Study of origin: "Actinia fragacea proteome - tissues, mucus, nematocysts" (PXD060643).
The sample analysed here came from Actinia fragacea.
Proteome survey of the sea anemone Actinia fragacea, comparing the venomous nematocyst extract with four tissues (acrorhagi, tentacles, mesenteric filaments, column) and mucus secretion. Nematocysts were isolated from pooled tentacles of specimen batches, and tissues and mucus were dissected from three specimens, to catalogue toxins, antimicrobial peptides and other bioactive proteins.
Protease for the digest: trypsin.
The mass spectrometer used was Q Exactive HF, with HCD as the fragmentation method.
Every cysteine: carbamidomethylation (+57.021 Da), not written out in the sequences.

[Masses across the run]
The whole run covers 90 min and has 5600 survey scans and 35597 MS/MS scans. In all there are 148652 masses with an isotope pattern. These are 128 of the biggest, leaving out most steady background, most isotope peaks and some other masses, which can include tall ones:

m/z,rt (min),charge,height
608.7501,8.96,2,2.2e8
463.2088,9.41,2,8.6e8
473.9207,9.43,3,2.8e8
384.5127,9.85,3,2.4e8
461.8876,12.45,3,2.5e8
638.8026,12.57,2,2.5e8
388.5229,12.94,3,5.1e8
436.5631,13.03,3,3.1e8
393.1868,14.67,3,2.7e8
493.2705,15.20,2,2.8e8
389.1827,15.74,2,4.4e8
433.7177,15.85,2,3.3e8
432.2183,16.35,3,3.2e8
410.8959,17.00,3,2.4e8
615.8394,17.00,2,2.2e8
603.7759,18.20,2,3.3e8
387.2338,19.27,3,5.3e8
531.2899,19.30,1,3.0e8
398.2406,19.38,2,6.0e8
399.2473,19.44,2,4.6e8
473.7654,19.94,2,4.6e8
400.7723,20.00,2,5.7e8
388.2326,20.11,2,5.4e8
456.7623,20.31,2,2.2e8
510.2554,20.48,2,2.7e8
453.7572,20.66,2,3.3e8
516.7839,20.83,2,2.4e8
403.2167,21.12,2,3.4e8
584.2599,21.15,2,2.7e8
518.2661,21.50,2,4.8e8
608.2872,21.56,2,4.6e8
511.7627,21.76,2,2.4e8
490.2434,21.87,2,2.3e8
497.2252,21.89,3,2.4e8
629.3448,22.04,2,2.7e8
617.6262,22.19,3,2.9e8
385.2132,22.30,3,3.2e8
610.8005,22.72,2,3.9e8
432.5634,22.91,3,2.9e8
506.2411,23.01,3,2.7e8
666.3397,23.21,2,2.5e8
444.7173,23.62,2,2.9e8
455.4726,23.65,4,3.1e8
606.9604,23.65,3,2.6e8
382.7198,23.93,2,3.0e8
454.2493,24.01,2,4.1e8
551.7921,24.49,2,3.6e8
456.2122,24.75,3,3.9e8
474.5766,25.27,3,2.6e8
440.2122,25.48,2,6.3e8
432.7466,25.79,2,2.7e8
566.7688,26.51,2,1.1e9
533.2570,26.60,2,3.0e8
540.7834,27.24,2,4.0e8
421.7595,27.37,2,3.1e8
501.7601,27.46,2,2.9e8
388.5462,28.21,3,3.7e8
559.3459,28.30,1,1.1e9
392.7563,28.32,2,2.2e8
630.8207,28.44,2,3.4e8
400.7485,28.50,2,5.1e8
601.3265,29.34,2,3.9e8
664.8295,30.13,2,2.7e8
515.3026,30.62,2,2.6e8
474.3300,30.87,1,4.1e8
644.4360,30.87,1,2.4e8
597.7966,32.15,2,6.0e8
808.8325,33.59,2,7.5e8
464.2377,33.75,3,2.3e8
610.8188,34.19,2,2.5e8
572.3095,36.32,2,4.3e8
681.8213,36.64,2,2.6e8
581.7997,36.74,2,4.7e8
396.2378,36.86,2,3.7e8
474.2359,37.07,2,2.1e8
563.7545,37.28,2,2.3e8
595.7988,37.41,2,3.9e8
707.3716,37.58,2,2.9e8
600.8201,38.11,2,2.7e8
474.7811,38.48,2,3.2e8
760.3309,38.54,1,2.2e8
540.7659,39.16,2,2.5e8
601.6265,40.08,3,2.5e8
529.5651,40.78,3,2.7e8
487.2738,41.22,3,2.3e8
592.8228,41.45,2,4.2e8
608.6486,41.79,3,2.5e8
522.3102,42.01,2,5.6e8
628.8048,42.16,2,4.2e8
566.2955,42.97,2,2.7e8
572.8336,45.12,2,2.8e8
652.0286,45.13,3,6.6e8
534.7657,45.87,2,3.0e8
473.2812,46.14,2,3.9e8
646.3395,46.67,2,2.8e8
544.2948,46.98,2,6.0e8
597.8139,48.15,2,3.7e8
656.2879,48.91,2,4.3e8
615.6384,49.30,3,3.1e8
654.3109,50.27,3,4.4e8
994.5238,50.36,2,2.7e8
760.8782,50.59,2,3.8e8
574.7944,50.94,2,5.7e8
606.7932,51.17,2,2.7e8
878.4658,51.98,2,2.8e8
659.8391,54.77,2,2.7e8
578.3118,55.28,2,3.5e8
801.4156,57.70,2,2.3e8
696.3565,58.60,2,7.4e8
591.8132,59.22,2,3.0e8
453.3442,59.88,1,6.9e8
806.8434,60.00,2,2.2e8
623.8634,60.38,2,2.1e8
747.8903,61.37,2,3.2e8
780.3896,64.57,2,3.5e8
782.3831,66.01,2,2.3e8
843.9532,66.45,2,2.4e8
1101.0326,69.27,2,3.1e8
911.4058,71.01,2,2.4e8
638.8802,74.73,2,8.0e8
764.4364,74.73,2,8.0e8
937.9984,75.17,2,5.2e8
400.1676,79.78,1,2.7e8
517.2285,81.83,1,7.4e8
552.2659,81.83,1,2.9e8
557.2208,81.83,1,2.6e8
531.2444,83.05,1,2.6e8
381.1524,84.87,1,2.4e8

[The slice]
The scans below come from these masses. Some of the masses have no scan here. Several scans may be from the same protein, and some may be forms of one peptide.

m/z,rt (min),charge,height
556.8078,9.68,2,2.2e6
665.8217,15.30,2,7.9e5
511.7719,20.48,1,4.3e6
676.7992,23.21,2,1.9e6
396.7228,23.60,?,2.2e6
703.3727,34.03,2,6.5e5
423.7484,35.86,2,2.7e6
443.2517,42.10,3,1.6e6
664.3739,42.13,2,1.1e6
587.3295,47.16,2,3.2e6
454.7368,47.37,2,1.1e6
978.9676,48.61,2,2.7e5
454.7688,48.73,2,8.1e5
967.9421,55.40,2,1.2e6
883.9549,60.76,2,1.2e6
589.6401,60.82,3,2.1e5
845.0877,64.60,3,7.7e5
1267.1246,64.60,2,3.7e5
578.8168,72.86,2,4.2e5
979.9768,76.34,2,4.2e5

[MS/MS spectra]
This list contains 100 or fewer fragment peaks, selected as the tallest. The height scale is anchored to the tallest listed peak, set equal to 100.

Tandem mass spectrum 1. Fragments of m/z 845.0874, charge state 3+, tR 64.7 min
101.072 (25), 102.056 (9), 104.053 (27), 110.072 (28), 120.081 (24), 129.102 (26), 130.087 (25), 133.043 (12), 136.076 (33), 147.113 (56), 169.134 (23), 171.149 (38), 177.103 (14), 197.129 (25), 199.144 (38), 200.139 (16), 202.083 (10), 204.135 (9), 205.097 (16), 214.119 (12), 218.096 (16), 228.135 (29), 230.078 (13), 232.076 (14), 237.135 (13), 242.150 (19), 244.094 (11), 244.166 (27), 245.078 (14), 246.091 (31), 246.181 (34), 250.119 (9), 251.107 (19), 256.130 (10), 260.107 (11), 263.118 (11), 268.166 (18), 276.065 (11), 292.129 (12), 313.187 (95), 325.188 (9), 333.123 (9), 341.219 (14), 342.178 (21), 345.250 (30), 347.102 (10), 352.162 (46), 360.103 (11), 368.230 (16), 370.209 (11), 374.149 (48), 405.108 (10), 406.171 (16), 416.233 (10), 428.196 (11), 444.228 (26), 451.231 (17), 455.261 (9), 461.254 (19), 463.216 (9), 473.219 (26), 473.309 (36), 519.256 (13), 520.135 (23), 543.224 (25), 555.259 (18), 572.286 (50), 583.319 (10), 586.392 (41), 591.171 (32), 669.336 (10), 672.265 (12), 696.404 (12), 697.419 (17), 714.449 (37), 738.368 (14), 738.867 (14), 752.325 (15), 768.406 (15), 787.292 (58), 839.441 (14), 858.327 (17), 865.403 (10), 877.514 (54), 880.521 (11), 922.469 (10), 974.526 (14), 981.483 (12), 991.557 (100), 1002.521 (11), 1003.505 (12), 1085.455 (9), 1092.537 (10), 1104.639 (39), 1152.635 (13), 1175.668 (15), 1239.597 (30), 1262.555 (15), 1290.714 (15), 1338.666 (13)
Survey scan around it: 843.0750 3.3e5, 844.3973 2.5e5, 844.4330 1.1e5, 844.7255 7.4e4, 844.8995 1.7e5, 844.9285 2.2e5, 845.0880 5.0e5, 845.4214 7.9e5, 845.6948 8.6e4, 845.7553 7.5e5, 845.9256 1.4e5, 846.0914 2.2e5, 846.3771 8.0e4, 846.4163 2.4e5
ID: VVNMQPVACDEDALNYQLQVVK
Estimated probability: 0.99
Protein: Nesprin-1-like (LOC116308019, A0A6P8J3K3, Actinia tenebrosa)
Ions assigned: 101.07: immonium Q | 102.06: immonium E | 104.05: immonium M | 129.10: y1-H2O | 130.09: y1-NH3 | 133.04: immonium C(cam) | 136.08: immonium Y | 147.11: y1 | 169.13: int PV-CO | 171.15: a2 | 197.13: int PV | 199.14: b2 | 200.14: int LN-CO | 214.12: int VN | 218.10: int NM-CO | 228.14: int LN | 232.08: int AC | 242.15: int QL | 245.08: int DE | 246.09: int NM | 246.18: y2 | 260.11: int MQ | 268.17: int PVA | 276.07: int CD | 292.13: int YQ | 313.19: b3 | 325.19: int QPV | 341.22: int LQV | 345.25: y3 | 347.10: int ACD | 360.10: int DED | 370.21: int QLQ | 374.15: int NMQ | 405.11: int CDE | 406.17: int NYQ | 416.23: a4 | 428.20: int PVAC | 444.23: b4 | 473.22: int VNMQ | 473.31: y4 | 519.26: int LNYQ | 520.14: int CDED | 543.22: int PVACD | 555.26: b5-NH3 | 572.29: b5 | 586.39: y5 | 669.34: b6 | 672.27: int PVACDE | 697.42: y6-NH3 | 714.45: y6 | 768.41: b7 | 839.44: b8 | 877.51: y7 | 974.53: y8-NH3 | 981.48: y17 2+ | 991.56: y8 | 1104.64: y9 | 1175.67: y10 | 1290.71: y11

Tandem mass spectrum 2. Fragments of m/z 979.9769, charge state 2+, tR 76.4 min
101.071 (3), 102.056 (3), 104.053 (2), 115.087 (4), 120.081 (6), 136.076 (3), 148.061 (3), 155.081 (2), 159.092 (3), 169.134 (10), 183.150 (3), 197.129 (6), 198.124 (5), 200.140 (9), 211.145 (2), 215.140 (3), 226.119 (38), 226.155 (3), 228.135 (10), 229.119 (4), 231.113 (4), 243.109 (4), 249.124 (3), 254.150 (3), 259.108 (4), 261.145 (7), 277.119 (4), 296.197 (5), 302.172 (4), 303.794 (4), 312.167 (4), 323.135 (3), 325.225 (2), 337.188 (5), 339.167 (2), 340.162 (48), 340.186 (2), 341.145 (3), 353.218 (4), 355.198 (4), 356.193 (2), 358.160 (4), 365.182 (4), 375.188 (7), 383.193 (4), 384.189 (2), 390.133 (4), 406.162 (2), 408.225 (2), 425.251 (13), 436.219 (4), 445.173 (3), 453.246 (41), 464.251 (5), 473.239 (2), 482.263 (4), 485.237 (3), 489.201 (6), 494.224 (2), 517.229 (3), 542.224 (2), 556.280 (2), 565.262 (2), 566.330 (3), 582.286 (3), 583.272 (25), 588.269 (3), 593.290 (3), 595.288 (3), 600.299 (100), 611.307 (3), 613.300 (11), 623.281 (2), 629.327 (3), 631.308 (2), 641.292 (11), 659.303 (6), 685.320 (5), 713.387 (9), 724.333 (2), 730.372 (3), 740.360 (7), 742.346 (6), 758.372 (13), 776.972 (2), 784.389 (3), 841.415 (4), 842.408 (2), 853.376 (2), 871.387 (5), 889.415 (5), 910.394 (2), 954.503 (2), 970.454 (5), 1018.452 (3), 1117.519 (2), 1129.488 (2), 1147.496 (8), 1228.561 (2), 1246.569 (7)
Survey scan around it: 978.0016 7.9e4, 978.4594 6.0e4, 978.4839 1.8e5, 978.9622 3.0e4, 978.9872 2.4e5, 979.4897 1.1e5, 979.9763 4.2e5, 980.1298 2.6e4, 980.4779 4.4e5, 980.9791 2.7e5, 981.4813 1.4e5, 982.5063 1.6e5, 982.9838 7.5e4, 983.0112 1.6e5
ID: EFEGPVVMEEVIPQNLE
Estimated probability: 0.99
Protein: Nesprin-1-like (LOC116308019, A0A6P8J3K3, Actinia tenebrosa)
Ions assigned: 101.07: immonium Q | 102.06: a1 | 104.05: immonium M | 120.08: immonium F | 148.06: y1 | 155.08: int GP | 169.13: int PV-CO | 183.15: int IP-CO | 197.13: int PV | 198.12: int PQ-CO | 200.14: int NL-CO | 211.15: int IP | 226.12: int PQ | 228.14: int NL | 229.12: int EV | 243.11: int QN | 249.12: a2 | 254.15: int GPV | 259.11: b2-H2O | 261.15: y2 | 277.12: b2 | 296.20: int PVV | 340.16: int PQN | 353.22: int GPVV | 356.19: int QNL | 358.16: y3-NH3 | 375.19: y3 | 383.19: int EGPV | 390.13: int MEE | 406.16: b3 | 445.17: b4-H2O | 453.25: int IPQN | 485.24: y4-H2O | 489.20: int VMEE | 542.22: b5-H2O | 556.28: int PVVME | 582.29: y5-H2O | 583.27: y5-NH3 | 600.30: y5 | 631.31: a6 | 641.29: b6-H2O | 659.30: b6 | 685.32: int PVVMEE | 713.39: y6 | 740.36: b7-H2O | 758.37: b7 | 889.42: b8 | 1018.45: b9 | 1129.49: b10-H2O | 1147.50: b10 | 1228.56: b11-H2O | 1246.57: b11

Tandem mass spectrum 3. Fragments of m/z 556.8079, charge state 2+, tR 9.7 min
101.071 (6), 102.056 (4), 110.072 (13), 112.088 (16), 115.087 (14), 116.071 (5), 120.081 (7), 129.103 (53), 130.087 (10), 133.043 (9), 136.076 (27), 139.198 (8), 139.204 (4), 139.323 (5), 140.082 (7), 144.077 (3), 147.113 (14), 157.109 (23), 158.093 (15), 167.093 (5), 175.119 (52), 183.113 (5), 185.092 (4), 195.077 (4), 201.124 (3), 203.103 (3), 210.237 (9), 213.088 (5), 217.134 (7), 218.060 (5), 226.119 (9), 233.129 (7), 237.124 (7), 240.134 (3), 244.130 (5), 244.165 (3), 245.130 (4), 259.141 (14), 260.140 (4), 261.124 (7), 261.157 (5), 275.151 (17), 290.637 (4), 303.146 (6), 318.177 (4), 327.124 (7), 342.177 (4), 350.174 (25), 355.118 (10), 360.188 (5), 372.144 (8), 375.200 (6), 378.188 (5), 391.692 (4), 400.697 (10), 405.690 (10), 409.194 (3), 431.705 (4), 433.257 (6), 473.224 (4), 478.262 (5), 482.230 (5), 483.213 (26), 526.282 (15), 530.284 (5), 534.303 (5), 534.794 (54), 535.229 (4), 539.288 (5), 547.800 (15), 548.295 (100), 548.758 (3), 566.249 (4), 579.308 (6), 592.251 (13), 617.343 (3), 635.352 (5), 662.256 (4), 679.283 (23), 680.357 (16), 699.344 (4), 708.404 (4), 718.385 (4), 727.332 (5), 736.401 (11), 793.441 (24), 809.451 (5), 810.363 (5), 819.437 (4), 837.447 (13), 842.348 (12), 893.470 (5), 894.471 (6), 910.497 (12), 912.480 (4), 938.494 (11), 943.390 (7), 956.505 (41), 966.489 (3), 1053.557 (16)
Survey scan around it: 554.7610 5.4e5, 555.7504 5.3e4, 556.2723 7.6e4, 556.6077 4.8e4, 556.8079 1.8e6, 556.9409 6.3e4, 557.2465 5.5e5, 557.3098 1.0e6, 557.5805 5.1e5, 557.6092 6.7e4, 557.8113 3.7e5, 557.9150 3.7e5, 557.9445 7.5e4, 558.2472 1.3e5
ID: unknown

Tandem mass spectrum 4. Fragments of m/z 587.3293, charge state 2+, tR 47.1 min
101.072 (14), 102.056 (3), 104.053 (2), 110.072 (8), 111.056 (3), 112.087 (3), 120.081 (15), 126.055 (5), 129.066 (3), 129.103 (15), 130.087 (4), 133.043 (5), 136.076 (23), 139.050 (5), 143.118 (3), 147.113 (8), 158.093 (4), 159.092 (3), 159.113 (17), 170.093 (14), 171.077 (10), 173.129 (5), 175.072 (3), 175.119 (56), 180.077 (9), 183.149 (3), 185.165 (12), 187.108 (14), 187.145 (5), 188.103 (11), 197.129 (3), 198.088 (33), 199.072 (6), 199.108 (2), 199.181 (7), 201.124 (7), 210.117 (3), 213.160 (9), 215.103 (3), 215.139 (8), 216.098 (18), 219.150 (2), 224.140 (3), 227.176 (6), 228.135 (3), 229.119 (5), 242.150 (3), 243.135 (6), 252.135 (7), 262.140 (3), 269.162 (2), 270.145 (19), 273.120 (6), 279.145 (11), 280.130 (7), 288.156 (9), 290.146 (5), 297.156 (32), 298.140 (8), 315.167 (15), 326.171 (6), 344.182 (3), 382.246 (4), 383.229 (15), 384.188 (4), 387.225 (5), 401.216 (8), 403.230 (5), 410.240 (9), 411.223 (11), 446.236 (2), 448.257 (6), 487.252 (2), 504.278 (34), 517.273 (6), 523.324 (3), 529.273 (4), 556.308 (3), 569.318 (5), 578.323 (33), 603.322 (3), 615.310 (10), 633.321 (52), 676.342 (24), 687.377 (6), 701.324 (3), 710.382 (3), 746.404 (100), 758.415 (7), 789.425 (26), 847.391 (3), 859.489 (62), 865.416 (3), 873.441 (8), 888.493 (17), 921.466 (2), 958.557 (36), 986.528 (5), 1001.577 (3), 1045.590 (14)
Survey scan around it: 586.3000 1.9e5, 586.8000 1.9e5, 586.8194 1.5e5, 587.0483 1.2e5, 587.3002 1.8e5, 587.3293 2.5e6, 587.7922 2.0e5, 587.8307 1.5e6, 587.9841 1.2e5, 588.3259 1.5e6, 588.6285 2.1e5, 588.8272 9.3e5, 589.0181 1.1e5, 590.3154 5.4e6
ID: QSVILETLDR
Estimated probability: 0.99
Protein: Nesprin-1-like (LOC116308019, A0A6P8J3K3, Actinia tenebrosa)
Ions assigned: 101.07: a1 | 102.06: immonium E | 112.09: immonium R-NH3 | 158.09: y1-NH3 | 159.11: int SV-CO | 175.12: y1 | 185.17: int VI-CO | 187.11: int SV | 187.15: int TL-CO | 188.10: a2 | 197.13: int TL-H2O | 198.09: b2-H2O | 199.07: b2-NH3 | 199.18: int IL-CO | 201.12: int LD-CO | 213.16: int VI | 215.14: int TL | 216.10: b2 | 227.18: int IL | 229.12: int LD | 243.14: int LE | 273.12: y2-NH3 | 290.15: y2 | 297.16: b3-H2O | 298.14: b3-NH3 | 315.17: b3 | 326.17: int LET-H2O | 344.18: int LET | 403.23: y3 | 410.24: b4-H2O | 411.22: b4-NH3 | 487.25: y4-NH3 | 504.28: y4 | 523.32: b5-H2O | 578.32: p-H2O 2+ | 615.31: y5-H2O | 633.32: y5 | 746.40: y6 | 859.49: y7 | 958.56: y8 | 1045.59: y9

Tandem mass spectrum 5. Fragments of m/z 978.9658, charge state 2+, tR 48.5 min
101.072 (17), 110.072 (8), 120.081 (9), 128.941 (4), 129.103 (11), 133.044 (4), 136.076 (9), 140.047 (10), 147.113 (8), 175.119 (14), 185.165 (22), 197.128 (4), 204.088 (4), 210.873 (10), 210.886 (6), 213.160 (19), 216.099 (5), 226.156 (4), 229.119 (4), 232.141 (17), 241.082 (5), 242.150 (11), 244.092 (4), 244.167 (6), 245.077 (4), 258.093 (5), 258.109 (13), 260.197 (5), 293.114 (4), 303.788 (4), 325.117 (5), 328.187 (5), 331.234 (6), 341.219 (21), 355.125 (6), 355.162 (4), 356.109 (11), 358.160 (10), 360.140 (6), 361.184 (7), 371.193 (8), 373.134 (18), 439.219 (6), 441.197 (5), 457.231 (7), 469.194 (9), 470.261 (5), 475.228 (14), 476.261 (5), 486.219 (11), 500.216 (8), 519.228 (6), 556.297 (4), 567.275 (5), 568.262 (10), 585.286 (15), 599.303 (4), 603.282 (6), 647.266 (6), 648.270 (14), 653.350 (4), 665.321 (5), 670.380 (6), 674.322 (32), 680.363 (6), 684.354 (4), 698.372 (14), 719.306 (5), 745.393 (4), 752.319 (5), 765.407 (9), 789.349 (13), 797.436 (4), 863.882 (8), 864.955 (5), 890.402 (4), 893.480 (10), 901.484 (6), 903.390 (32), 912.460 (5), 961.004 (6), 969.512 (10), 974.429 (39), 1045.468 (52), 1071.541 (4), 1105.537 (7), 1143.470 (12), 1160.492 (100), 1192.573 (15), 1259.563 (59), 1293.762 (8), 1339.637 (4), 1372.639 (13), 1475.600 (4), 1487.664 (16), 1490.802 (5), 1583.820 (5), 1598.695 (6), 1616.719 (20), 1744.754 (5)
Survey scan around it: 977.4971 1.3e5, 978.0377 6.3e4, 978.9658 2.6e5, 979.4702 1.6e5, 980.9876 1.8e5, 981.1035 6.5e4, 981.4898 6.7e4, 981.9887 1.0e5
ID: VLQEDLVDAANN[+0.9840]AQNEGR
Estimated probability: 0.98
Protein: Nesprin-1-like (LOC116308019, A0A6P8J3K3, Actinia tenebrosa)
Ions assigned: 101.07: immonium Q | 175.12: y1 | 185.17: a2 | 213.16: b2 | 216.10: int NE-CO | 229.12: int DL | 232.14: y2 | 242.15: int LQ | 244.09: int NE | 245.08: int ED | 258.11: int QE | 328.19: int DLV | 341.22: b3 | 355.13: int QED-H2O | 358.16: int EDL | 361.18: y3 | 371.19: int LQE | 373.13: int QED | 457.23: int EDLV | 470.26: b4 | 475.23: y4 | 486.22: int LQED | 567.28: b5-H2O | 568.26: b5-NH3 | 585.29: b5 | 603.28: y5 | 670.38: a6 | 674.32: y6 | 680.36: b6-H2O | 698.37: b6 | 789.35: y7 | 797.44: b7 | 863.88: y16-H2O 2+ | 903.39: y8 | 912.46: b8 | 974.43: y9 | 1045.47: y10 | 1143.47: y11-NH3 | 1160.49: y11 | 1259.56: y12 | 1372.64: y13 | 1487.66: y14 | 1598.70: y15-H2O | 1616.72: y15 | 1744.75: y16

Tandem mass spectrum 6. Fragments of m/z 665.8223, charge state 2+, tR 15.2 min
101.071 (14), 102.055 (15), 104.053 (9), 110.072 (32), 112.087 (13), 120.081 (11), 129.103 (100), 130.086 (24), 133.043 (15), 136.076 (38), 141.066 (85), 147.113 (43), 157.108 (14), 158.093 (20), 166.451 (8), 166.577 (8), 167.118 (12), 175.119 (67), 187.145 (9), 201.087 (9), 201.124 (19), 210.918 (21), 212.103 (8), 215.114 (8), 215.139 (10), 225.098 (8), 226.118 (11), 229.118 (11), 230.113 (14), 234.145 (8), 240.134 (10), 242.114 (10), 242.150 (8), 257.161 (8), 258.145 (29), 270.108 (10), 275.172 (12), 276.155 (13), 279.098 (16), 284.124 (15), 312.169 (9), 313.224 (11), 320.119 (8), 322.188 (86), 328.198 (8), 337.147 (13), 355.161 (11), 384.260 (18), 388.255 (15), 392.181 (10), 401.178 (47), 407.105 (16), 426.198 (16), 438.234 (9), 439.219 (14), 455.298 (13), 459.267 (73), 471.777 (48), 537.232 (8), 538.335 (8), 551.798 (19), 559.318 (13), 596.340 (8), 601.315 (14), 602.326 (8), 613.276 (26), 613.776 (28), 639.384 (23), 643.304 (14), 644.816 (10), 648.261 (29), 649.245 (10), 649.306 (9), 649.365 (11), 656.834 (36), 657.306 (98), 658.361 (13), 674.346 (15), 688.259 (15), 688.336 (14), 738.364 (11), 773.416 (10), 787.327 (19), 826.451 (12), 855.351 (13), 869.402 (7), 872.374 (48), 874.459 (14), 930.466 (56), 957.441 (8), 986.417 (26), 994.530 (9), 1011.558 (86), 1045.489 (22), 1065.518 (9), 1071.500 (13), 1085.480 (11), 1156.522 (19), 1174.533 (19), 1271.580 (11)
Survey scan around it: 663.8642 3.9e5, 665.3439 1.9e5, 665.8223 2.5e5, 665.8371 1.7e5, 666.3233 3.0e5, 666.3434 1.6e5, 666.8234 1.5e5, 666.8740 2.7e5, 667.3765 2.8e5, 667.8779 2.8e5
ID: REDIENDNIGR
Estimated probability: 0.99
Protein: Nesprin-1-like (LOC116308019, A0A6P8J3K3, Actinia tenebrosa)
Ions assigned: 102.06: immonium E | 112.09: immonium R-NH3 | 157.11: y1-H2O | 158.09: y1-NH3 | 175.12: y1 | 215.11: y2-NH3 | 328.20: y3-NH3 | 401.18: b3 | 459.27: y4 | 643.30: b5 | 657.31: p-NH3 2+ | 688.34: y6 | 855.35: b7-NH3 | 872.37: b7 | 930.47: y8 | 986.42: b8 | 1045.49: y9 | 1156.52: b10 | 1174.53: y10

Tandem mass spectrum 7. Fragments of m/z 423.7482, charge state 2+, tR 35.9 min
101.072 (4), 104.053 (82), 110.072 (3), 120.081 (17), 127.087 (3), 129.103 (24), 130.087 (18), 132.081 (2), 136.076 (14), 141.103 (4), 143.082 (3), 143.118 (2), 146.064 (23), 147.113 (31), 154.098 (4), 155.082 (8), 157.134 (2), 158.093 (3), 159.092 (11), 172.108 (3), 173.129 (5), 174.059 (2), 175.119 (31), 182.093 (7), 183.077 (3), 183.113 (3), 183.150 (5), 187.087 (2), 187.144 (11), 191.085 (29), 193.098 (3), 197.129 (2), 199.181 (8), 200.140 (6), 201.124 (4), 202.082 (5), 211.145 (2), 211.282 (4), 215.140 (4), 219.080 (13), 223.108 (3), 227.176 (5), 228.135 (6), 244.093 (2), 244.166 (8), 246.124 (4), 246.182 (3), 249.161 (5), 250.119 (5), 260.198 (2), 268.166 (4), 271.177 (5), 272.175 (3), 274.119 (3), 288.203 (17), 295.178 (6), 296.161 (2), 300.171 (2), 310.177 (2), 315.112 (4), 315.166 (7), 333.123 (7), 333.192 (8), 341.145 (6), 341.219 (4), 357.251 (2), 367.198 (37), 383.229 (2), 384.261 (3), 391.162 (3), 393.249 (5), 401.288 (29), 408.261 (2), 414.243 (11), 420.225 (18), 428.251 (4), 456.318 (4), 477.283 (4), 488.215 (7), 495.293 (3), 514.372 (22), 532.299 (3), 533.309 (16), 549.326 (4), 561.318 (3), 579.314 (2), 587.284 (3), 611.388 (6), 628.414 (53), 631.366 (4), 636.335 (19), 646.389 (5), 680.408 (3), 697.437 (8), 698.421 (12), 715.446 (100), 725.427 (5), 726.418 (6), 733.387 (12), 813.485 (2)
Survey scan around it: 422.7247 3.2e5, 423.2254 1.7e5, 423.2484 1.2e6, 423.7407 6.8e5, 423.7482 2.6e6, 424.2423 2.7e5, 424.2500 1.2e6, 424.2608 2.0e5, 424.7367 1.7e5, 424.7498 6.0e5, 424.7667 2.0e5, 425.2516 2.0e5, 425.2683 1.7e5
ID: MSNLLLR
Estimated probability: 0.99
Protein: Nesprin-1-like (LOC116308019, A0A6P8J3K3, Actinia tenebrosa)
Ions assigned: 104.05: immonium M | 158.09: y1-NH3 | 175.12: y1 | 191.09: a2 | 199.18: int LL-CO | 200.14: int NL-CO | 202.08: int SN | 219.08: b2 | 227.18: int LL | 228.14: int NL | 271.18: y2-NH3 | 288.20: y2 | 315.11: b3-H2O | 315.17: int SNL | 333.12: b3 | 341.22: int NLL | 384.26: y3-NH3 | 401.29: y3 | 428.25: int SNLL | 514.37: y4 | 611.39: y5-NH3 | 628.41: y5 | 697.44: y6-H2O | 698.42: y6-NH3 | 715.45: y6

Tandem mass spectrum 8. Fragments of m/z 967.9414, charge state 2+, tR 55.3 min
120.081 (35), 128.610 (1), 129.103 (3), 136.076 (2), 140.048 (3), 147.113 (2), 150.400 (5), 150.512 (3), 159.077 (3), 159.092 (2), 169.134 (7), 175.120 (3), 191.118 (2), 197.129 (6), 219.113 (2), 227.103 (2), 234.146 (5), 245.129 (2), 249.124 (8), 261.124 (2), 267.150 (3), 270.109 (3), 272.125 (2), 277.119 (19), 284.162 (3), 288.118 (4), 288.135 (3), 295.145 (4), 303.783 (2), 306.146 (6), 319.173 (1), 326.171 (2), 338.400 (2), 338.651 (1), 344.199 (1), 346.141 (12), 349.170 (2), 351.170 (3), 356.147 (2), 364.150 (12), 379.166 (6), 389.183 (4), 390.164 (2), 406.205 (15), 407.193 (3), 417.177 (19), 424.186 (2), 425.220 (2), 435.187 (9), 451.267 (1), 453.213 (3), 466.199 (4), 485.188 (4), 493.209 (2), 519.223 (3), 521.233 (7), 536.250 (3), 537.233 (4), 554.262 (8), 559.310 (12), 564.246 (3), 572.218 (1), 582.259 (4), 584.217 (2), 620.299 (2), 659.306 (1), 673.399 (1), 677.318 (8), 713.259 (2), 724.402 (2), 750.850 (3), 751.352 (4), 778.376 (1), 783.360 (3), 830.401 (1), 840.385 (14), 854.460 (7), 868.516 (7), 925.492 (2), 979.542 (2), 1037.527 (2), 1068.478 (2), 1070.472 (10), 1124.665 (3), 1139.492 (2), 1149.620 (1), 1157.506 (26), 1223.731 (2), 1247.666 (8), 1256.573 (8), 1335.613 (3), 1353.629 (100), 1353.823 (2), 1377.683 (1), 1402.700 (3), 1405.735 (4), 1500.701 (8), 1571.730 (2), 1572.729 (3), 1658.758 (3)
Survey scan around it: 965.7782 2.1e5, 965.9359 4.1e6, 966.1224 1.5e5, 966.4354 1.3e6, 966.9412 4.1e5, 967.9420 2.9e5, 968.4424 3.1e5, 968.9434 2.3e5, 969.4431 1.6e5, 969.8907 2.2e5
ID: unknown

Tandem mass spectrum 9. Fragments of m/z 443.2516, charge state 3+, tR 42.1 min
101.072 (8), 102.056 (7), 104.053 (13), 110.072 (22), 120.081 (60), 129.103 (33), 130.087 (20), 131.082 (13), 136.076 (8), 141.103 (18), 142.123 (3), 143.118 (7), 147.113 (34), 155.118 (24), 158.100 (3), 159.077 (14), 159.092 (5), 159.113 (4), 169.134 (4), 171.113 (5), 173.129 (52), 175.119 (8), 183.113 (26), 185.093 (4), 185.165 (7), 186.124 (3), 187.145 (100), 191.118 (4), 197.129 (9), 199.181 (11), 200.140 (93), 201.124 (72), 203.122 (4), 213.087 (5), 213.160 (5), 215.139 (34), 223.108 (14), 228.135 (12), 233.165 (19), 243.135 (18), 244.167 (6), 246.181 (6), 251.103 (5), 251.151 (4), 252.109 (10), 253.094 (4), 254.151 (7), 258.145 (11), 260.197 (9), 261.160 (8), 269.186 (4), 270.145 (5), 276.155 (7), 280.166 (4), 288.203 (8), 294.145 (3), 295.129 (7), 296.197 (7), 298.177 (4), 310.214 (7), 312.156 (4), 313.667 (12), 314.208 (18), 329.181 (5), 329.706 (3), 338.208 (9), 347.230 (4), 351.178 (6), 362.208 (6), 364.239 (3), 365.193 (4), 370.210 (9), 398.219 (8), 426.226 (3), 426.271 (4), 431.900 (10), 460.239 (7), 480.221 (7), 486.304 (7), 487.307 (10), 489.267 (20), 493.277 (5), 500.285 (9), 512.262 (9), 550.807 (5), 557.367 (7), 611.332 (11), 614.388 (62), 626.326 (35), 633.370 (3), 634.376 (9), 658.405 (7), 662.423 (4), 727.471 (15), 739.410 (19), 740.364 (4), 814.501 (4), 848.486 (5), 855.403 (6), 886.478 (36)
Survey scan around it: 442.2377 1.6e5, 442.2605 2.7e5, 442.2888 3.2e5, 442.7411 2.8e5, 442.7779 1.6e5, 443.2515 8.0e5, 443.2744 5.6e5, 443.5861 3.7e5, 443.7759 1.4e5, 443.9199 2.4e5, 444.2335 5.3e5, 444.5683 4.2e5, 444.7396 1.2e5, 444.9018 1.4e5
ID: NITIFLHNVEK
Estimated probability: 0.99
Protein: Nesprin-1-like (LOC116308019, A0A6P8J3K3, Actinia tenebrosa)
Ions assigned: 102.06: immonium E | 110.07: immonium H | 120.08: immonium F | 129.10: y1-H2O | 130.09: y1-NH3 | 147.11: y1 | 200.14: a2 | 228.14: b2 | 258.15: y2-H2O | 276.16: y2 | 312.16: b3-NH3 | 313.67: y5 2+ | 329.18: b3 | 351.18: int HNV | 362.21: int TIF | 365.19: int LHN | 370.21: y6 2+ | 398.22: int FLH | 480.22: int HNVE | 489.27: y4 | 500.29: y8 2+ | 512.26: int FLHN | 550.81: y9 2+ | 626.33: y5 | 739.41: y6 | 886.48: y7

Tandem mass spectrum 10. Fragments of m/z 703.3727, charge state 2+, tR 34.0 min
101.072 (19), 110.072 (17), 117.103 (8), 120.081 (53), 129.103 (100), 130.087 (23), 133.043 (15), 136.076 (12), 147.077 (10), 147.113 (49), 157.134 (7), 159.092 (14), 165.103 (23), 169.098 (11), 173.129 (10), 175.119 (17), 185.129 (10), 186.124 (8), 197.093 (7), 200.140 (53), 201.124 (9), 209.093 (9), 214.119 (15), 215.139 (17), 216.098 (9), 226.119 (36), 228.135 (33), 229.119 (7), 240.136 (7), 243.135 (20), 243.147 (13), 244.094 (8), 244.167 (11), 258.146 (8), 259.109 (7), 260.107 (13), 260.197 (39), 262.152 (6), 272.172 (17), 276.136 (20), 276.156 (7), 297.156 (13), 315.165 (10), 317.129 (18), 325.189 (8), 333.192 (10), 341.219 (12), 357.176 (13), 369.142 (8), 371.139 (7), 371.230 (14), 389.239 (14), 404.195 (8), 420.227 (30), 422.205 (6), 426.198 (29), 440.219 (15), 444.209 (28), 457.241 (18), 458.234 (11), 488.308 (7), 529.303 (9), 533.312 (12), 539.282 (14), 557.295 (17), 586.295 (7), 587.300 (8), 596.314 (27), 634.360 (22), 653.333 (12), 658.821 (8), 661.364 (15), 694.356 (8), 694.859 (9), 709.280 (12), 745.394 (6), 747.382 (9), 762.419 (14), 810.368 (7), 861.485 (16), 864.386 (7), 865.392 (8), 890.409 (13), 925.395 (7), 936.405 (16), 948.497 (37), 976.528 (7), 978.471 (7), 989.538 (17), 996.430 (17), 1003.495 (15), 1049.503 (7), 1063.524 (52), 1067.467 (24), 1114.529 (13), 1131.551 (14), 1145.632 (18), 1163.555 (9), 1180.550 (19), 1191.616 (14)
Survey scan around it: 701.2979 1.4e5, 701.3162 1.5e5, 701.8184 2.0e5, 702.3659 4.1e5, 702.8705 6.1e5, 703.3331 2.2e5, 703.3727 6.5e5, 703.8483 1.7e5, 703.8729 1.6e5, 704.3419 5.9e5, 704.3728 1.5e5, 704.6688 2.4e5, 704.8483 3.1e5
ID: VNKDWQTLCLK isolated at M+1
Estimated probability: 0.99
Protein: Nesprin-1-like (LOC116308019, A0A6P8J3K3, Actinia tenebrosa)
Ions assigned: 101.07: immonium Q | 129.10: y1-H2O | 130.09: y1-NH3 | 133.04: immonium C(cam) | 147.11: y1 | 159.09: immonium W | 186.12: a2 | 197.09: b2-NH3 | 214.12: b2 | 260.20: y2 | 325.19: b3-NH3 | 420.23: y3 | 440.22: b4-NH3 | 457.24: b4 | 533.31: y4 | 596.31: y9 2+ | 634.36: y5 | 653.33: y10 2+ | 694.36: p-NH3 2+ | 694.86: p-NH3 2+ isotope | 745.39: y6-NH3 | 762.42: y6 | 948.50: y7 | 1063.52: y8 | 1191.62: y9

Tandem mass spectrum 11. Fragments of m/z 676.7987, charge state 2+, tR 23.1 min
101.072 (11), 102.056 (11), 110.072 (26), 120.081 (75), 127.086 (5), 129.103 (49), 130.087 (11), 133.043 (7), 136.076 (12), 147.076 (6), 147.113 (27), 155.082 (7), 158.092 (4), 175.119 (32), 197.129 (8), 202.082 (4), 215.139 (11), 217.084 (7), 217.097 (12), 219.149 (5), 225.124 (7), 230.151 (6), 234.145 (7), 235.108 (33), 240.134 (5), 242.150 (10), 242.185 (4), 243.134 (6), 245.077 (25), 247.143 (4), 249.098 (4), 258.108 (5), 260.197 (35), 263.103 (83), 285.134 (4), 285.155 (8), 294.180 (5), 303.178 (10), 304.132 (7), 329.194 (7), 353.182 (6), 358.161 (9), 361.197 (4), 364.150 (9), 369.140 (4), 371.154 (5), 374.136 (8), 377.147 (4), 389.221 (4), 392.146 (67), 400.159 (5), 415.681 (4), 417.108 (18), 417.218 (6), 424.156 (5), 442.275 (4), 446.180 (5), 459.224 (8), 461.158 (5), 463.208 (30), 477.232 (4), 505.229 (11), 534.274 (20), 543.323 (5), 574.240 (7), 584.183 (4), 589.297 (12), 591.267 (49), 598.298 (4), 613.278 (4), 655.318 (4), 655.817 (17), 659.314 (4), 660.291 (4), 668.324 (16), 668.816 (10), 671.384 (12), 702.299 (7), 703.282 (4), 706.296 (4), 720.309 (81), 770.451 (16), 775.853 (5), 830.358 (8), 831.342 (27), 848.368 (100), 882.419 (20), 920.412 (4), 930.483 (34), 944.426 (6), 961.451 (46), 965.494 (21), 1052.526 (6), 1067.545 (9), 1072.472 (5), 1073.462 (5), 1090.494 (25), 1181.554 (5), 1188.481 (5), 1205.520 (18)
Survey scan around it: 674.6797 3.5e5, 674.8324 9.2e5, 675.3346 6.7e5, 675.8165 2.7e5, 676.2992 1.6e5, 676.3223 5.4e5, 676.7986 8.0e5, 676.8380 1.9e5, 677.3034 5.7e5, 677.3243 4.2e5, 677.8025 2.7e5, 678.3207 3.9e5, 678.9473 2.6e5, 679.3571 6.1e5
ID: FDELQEQCQR
Estimated probability: 0.99
Protein: Nesprin-1-like (LOC116308019, A0A6P8J3K3, Actinia tenebrosa)
Ions assigned: 101.07: immonium Q | 102.06: immonium E | 120.08: immonium F | 133.04: immonium C(cam) | 158.09: y1-NH3 | 175.12: y1 | 215.14: int EL-CO | 217.08: int DE-CO | 225.12: int EL-H2O | 235.11: a2 | 242.15: int LQ | 243.13: int EL | 245.08: int DE | 258.11: int QE | 263.10: b2 | 303.18: y2 | 358.16: int DEL | 364.15: a3 | 374.14: b3-H2O | 392.15: b3 | 415.68: y6-H2O 2+ | 446.18: y3-NH3 | 463.21: y3 | 477.23: a4 | 505.23: b4 | 574.24: y4-NH3 | 591.27: y4 | 702.30: y5-H2O | 703.28: y5-NH3 | 720.31: y5 | 830.36: y6-H2O | 831.34: y6-NH3 | 848.37: y6 | 944.43: y7-NH3 | 961.45: y7 | 1073.46: y8-NH3 | 1090.49: y8 | 1205.52: y9

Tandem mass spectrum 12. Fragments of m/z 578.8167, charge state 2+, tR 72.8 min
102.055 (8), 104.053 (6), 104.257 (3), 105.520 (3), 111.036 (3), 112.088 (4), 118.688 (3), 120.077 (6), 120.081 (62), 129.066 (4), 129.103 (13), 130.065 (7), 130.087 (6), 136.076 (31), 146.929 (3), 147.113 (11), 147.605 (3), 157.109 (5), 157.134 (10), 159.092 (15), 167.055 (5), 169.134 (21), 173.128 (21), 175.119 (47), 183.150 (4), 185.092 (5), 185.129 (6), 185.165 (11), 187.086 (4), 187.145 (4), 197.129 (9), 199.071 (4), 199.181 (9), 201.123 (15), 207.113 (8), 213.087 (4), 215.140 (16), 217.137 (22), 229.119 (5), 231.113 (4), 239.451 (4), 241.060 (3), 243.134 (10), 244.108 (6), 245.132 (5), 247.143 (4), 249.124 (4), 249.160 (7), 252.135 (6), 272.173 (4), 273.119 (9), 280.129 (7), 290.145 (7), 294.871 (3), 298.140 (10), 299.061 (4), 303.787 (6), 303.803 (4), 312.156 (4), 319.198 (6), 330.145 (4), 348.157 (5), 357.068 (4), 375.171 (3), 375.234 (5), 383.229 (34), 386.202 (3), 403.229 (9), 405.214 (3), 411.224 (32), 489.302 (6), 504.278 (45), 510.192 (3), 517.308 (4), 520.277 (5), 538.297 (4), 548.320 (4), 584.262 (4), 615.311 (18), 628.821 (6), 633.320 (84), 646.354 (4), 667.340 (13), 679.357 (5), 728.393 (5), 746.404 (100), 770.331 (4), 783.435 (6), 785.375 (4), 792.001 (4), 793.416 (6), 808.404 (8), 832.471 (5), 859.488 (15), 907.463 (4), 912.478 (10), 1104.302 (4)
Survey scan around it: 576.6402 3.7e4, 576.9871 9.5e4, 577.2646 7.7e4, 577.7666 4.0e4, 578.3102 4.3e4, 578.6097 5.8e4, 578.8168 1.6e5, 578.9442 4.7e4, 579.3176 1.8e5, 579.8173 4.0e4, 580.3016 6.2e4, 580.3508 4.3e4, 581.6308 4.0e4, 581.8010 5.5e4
Compared with scan 4, the neutral mass is about 17.03 Da lighter. The peaks in common include that scan's y1, y2, y3, y4, y5, y6 and y7. Shifted by that mass: that scan's b2 to 199.07, b3 to 298.14.
ID: [-17.0265]-QSVILETLDR
Estimated probability: 0.99
Protein: Nesprin-1-like (LOC116308019, A0A6P8J3K3, Actinia tenebrosa)
Ions assigned: 102.06: immonium E | 112.09: immonium R-NH3 | 157.11: y1-H2O | 175.12: y1 | 199.07: b2 | 273.12: y2-NH3 | 280.13: b3-H2O | 290.15: y2 | 298.14: b3 | 383.23: a4 | 386.20: y3-NH3 | 403.23: y3 | 411.22: b4 | 504.28: y4 | 615.31: y5-H2O | 633.32: y5 | 728.39: y6-H2O | 746.40: y6 | 859.49: y7

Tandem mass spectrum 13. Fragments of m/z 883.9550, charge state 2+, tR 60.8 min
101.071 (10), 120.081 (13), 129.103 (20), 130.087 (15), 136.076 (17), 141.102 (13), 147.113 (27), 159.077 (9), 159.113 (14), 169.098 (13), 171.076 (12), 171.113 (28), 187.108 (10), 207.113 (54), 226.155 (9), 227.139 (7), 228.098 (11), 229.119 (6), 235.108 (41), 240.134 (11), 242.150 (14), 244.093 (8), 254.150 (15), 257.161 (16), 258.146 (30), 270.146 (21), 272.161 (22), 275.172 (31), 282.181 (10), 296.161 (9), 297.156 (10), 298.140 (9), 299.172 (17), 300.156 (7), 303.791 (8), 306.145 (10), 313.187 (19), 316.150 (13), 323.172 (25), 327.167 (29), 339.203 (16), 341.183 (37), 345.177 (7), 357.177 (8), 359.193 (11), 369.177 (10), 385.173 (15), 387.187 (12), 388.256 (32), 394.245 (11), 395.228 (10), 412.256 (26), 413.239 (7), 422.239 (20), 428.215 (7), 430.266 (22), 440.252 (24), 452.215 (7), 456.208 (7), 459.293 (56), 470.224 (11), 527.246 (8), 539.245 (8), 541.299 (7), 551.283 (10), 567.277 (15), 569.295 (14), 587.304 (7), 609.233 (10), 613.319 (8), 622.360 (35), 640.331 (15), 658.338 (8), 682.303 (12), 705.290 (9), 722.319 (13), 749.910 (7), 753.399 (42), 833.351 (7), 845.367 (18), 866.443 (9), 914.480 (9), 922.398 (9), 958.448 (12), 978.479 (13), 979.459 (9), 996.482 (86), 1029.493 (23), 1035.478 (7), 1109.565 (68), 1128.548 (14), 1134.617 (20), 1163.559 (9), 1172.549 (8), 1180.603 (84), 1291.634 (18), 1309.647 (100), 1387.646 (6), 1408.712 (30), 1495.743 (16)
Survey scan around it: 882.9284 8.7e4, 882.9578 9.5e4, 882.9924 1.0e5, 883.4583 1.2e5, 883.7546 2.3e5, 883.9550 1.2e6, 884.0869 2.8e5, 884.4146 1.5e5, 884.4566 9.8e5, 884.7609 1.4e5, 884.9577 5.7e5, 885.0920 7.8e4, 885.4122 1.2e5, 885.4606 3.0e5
ID: LGTSVEALNEMYALQK
Estimated probability: 0.99
Protein: Nesprin-1-like (LOC116308019, A0A6P8J3K3, Actinia tenebrosa)
Ions assigned: 101.07: immonium Q | 129.10: y1-H2O | 130.09: y1-NH3 | 136.08: immonium Y | 147.11: y1 | 159.08: int GT | 159.11: int SV-CO | 169.10: int SV-H2O | 171.11: b2 | 187.11: int SV | 207.11: int YA-CO | 229.12: int VE | 235.11: int YA | 242.15: int LQ | 244.09: int NE | 254.15: b3-H2O | 257.16: y2-H2O | 258.15: y2-NH3 | 272.16: b3 | 275.17: y2 | 298.14: int SVE-H2O | 299.17: int ALN | 300.16: int VEA | 313.19: int ALQ | 316.15: int SVE | 341.18: b4-H2O | 345.18: int GTSV | 357.18: int LNE | 359.19: b4 | 387.19: int SVEA | 388.26: y3 | 413.24: int VEAL | 428.22: int EALN | 440.25: b5-H2O | 459.29: y4 | 569.30: b6-H2O | 587.30: b6 | 622.36: y5 | 640.33: b7-H2O | 658.34: b7 | 753.40: y6 | 978.48: y8-H2O | 979.46: y8-NH3 | 996.48: y8 | 1109.57: y9 | 1180.60: y10 | 1291.63: y11-H2O | 1309.65: y11 | 1408.71: y12 | 1495.74: y13

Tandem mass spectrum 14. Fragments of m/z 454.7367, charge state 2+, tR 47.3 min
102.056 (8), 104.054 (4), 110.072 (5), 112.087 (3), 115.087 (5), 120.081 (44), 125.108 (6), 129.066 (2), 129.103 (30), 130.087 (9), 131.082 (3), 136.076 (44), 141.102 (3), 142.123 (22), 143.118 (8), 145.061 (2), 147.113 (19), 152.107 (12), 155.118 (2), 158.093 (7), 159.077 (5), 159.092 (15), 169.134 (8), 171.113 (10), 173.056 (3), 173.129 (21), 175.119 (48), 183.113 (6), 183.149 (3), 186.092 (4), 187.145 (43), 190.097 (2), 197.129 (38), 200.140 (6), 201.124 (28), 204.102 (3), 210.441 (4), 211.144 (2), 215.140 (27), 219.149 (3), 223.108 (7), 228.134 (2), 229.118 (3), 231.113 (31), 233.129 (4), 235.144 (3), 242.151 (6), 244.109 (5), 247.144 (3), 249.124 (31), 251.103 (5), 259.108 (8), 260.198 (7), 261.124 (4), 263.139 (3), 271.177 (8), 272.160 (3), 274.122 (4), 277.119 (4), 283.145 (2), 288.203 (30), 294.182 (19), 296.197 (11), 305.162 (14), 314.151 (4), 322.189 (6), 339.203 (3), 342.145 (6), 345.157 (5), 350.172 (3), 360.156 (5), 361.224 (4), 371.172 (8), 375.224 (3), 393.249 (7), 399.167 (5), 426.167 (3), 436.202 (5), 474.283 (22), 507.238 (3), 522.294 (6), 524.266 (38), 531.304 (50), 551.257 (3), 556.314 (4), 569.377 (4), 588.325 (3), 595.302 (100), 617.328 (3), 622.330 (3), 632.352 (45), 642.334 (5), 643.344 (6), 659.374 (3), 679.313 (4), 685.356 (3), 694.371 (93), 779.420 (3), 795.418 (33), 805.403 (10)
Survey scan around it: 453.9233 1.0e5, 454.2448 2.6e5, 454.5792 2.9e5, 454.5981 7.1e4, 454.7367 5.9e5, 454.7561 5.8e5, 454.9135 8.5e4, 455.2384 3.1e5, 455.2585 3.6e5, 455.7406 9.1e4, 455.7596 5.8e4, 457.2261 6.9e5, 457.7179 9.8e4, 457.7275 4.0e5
ID: EFTGWLR
Estimated probability: 0.95
Protein: Nesprin-1-like (LOC116308019, A0A6P8J3K3, Actinia tenebrosa)
Ions assigned: 102.06: a1 | 112.09: immonium R-NH3 | 120.08: immonium F | 158.09: y1-NH3 | 159.09: immonium W | 175.12: y1 | 249.12: a2 | 259.11: b2-H2O | 271.18: y2-NH3 | 277.12: b2 | 288.20: y2 | 345.16: int TGW | 350.17: a3 | 360.16: b3-H2O | 474.28: y3 | 531.30: y4 | 632.35: y5 | 779.42: y6

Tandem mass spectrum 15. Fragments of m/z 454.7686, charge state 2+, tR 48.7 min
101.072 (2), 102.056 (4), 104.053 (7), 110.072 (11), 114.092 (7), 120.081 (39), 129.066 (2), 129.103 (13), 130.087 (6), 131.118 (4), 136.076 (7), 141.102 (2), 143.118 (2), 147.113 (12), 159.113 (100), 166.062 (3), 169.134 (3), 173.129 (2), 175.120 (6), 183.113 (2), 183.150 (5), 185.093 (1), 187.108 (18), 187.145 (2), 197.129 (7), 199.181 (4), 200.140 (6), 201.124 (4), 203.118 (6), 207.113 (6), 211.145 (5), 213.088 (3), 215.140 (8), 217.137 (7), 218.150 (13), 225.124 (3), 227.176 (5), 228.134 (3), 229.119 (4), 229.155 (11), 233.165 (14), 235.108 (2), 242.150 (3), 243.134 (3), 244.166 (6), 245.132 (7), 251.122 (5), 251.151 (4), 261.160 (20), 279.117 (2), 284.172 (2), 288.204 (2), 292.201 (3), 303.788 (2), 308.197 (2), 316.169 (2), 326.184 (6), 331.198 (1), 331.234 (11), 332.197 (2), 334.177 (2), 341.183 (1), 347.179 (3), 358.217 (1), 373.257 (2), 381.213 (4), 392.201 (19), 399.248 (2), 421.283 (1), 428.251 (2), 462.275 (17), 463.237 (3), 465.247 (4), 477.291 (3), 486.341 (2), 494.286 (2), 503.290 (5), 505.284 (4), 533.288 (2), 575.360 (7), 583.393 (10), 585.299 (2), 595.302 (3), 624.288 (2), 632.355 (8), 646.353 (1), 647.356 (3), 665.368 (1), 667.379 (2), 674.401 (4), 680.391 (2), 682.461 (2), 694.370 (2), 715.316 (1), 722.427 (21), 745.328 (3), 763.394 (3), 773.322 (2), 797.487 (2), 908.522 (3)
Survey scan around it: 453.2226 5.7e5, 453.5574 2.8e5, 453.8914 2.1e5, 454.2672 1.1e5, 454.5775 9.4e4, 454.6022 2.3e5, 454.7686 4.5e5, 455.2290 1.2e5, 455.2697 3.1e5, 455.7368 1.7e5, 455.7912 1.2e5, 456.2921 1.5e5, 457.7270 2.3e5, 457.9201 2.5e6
ID: SVFIMIAK
Estimated probability: 0.99
Protein: Nesprin-1-like (LOC116308019, A0A6P8J3K3, Actinia tenebrosa)
Ions assigned: 104.05: immonium M | 120.08: immonium F | 129.10: y1-H2O | 130.09: y1-NH3 | 147.11: y1 | 159.11: a2 | 187.11: b2 | 200.14: y2-H2O | 201.12: y2-NH3 | 217.14: int IM-CO | 218.15: y2 | 233.17: int FI-CO | 245.13: int IM | 261.16: int FI | 316.17: b3-H2O | 331.23: y3 | 334.18: b3 | 358.22: int IMI | 392.20: int FIM | 462.28: y4 | 505.28: int FIMI | 575.36: y5 | 722.43: y6

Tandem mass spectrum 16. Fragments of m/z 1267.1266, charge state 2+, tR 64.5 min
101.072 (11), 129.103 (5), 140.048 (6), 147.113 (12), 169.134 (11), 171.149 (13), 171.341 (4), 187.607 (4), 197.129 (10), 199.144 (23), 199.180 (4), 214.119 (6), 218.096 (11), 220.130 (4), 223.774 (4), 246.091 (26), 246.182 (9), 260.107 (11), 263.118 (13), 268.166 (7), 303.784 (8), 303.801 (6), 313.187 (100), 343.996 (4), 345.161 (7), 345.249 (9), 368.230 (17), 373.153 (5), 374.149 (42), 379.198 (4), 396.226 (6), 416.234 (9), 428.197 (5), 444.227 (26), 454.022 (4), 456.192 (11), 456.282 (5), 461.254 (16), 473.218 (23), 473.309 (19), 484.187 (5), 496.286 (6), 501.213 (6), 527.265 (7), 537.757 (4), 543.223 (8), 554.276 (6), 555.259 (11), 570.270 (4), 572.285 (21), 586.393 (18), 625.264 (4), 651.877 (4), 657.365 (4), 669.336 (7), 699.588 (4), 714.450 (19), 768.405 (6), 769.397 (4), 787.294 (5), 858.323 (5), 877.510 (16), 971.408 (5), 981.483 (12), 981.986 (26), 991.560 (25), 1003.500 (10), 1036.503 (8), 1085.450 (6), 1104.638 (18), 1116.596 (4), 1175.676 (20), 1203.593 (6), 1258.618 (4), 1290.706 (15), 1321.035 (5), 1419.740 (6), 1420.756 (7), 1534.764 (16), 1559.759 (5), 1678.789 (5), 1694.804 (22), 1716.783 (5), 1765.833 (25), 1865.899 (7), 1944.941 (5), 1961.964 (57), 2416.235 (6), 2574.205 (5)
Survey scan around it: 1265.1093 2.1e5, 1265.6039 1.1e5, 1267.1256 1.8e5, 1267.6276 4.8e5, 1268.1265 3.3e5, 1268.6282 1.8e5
The same neutral mass as scan 1, at another charge and at about the same time. The peaks in common include scan 1's y5, y6, y7, y8, y9, y10, y11 and y17 2+.
ID: VVNMQPVACDEDALNYQLQVVK
Estimated probability: 0.99
Protein: Nesprin-1-like (LOC116308019, A0A6P8J3K3, Actinia tenebrosa)
Ions assigned: 101.07: immonium Q | 129.10: y1-H2O | 147.11: y1 | 169.13: int PV-CO | 171.15: a2 | 197.13: int PV | 199.14: b2 | 214.12: int VN | 218.10: int NM-CO | 246.09: int NM | 246.18: y2 | 260.11: int MQ | 268.17: int PVA | 313.19: b3 | 345.16: int VNM | 345.25: y3 | 374.15: int NMQ | 396.23: int QPVA | 416.23: a4 | 428.20: int PVAC | 444.23: b4 | 456.28: y4-NH3 | 473.22: int VNMQ | 473.31: y4 | 543.22: int PVACD | 554.28: b5-H2O | 555.26: b5-NH3 | 572.29: b5 | 586.39: y5 | 669.34: b6 | 714.45: y6 | 768.41: b7 | 877.51: y7 | 981.48: y17 2+ | 981.99: y17 2+ isotope | 991.56: y8 | 1036.50: y18-H2O 2+ | 1104.64: y9 | 1175.68: y10 | 1258.62: p-NH3 2+ | 1290.71: y11 | 1419.74: y12 | 1534.76: y13 | 1694.80: y14 | 1765.83: y15 | 1944.94: y17-NH3 | 1961.96: y17

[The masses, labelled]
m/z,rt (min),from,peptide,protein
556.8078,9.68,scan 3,unknown,-
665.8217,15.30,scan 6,REDIENDNIGR,Nesprin-1-like (A0A6P8J3K3)
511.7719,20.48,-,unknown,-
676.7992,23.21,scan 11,FDELQEQCQR,Nesprin-1-like (A0A6P8J3K3)
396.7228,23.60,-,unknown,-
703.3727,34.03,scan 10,VNKDWQTLCLK isolated at M+1,Nesprin-1-like (A0A6P8J3K3)
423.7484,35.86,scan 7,MSNLLLR,Nesprin-1-like (A0A6P8J3K3)
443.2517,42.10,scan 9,NITIFLHNVEK,Nesprin-1-like (A0A6P8J3K3)
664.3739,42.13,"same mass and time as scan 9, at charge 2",NITIFLHNVEK,Nesprin-1-like (A0A6P8J3K3)
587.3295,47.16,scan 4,QSVILETLDR,Nesprin-1-like (A0A6P8J3K3)
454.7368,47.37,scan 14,EFTGWLR,Nesprin-1-like (A0A6P8J3K3)
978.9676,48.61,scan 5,VLQEDLVDAANN[+0.9840]AQNEGR,Nesprin-1-like (A0A6P8J3K3)
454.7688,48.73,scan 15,SVFIMIAK,Nesprin-1-like (A0A6P8J3K3)
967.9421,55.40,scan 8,unknown,-
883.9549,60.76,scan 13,LGTSVEALNEMYALQK,Nesprin-1-like (A0A6P8J3K3)
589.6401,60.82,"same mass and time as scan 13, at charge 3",LGTSVEALNEMYALQK,Nesprin-1-like (A0A6P8J3K3)
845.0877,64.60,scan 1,VVNMQPVACDEDALNYQLQVVK,Nesprin-1-like (A0A6P8J3K3)
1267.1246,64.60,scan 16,VVNMQPVACDEDALNYQLQVVK,Nesprin-1-like (A0A6P8J3K3)
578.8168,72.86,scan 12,[-17.0265]-QSVILETLDR,Nesprin-1-like (A0A6P8J3K3)
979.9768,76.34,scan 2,EFEGPVVMEEVIPQNLE,Nesprin-1-like (A0A6P8J3K3)

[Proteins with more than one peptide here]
- Scans 1, 2, 4, 5, 6, 7, 9, 10, 11, 12, 13, 14, 15 and 16: 12 peptides of Nesprin-1-like (LOC116308019, A0A6P8J3K3, Actinia tenebrosa). These scans cover residues 1843-1858, 1889-1896, 1958-1978, 1986-1995, 2117-2127, 3024-3040, 3979-3996, 4181-4187, 4383-4393, 5063-5084 and 5165-5171 of its 13081 residues.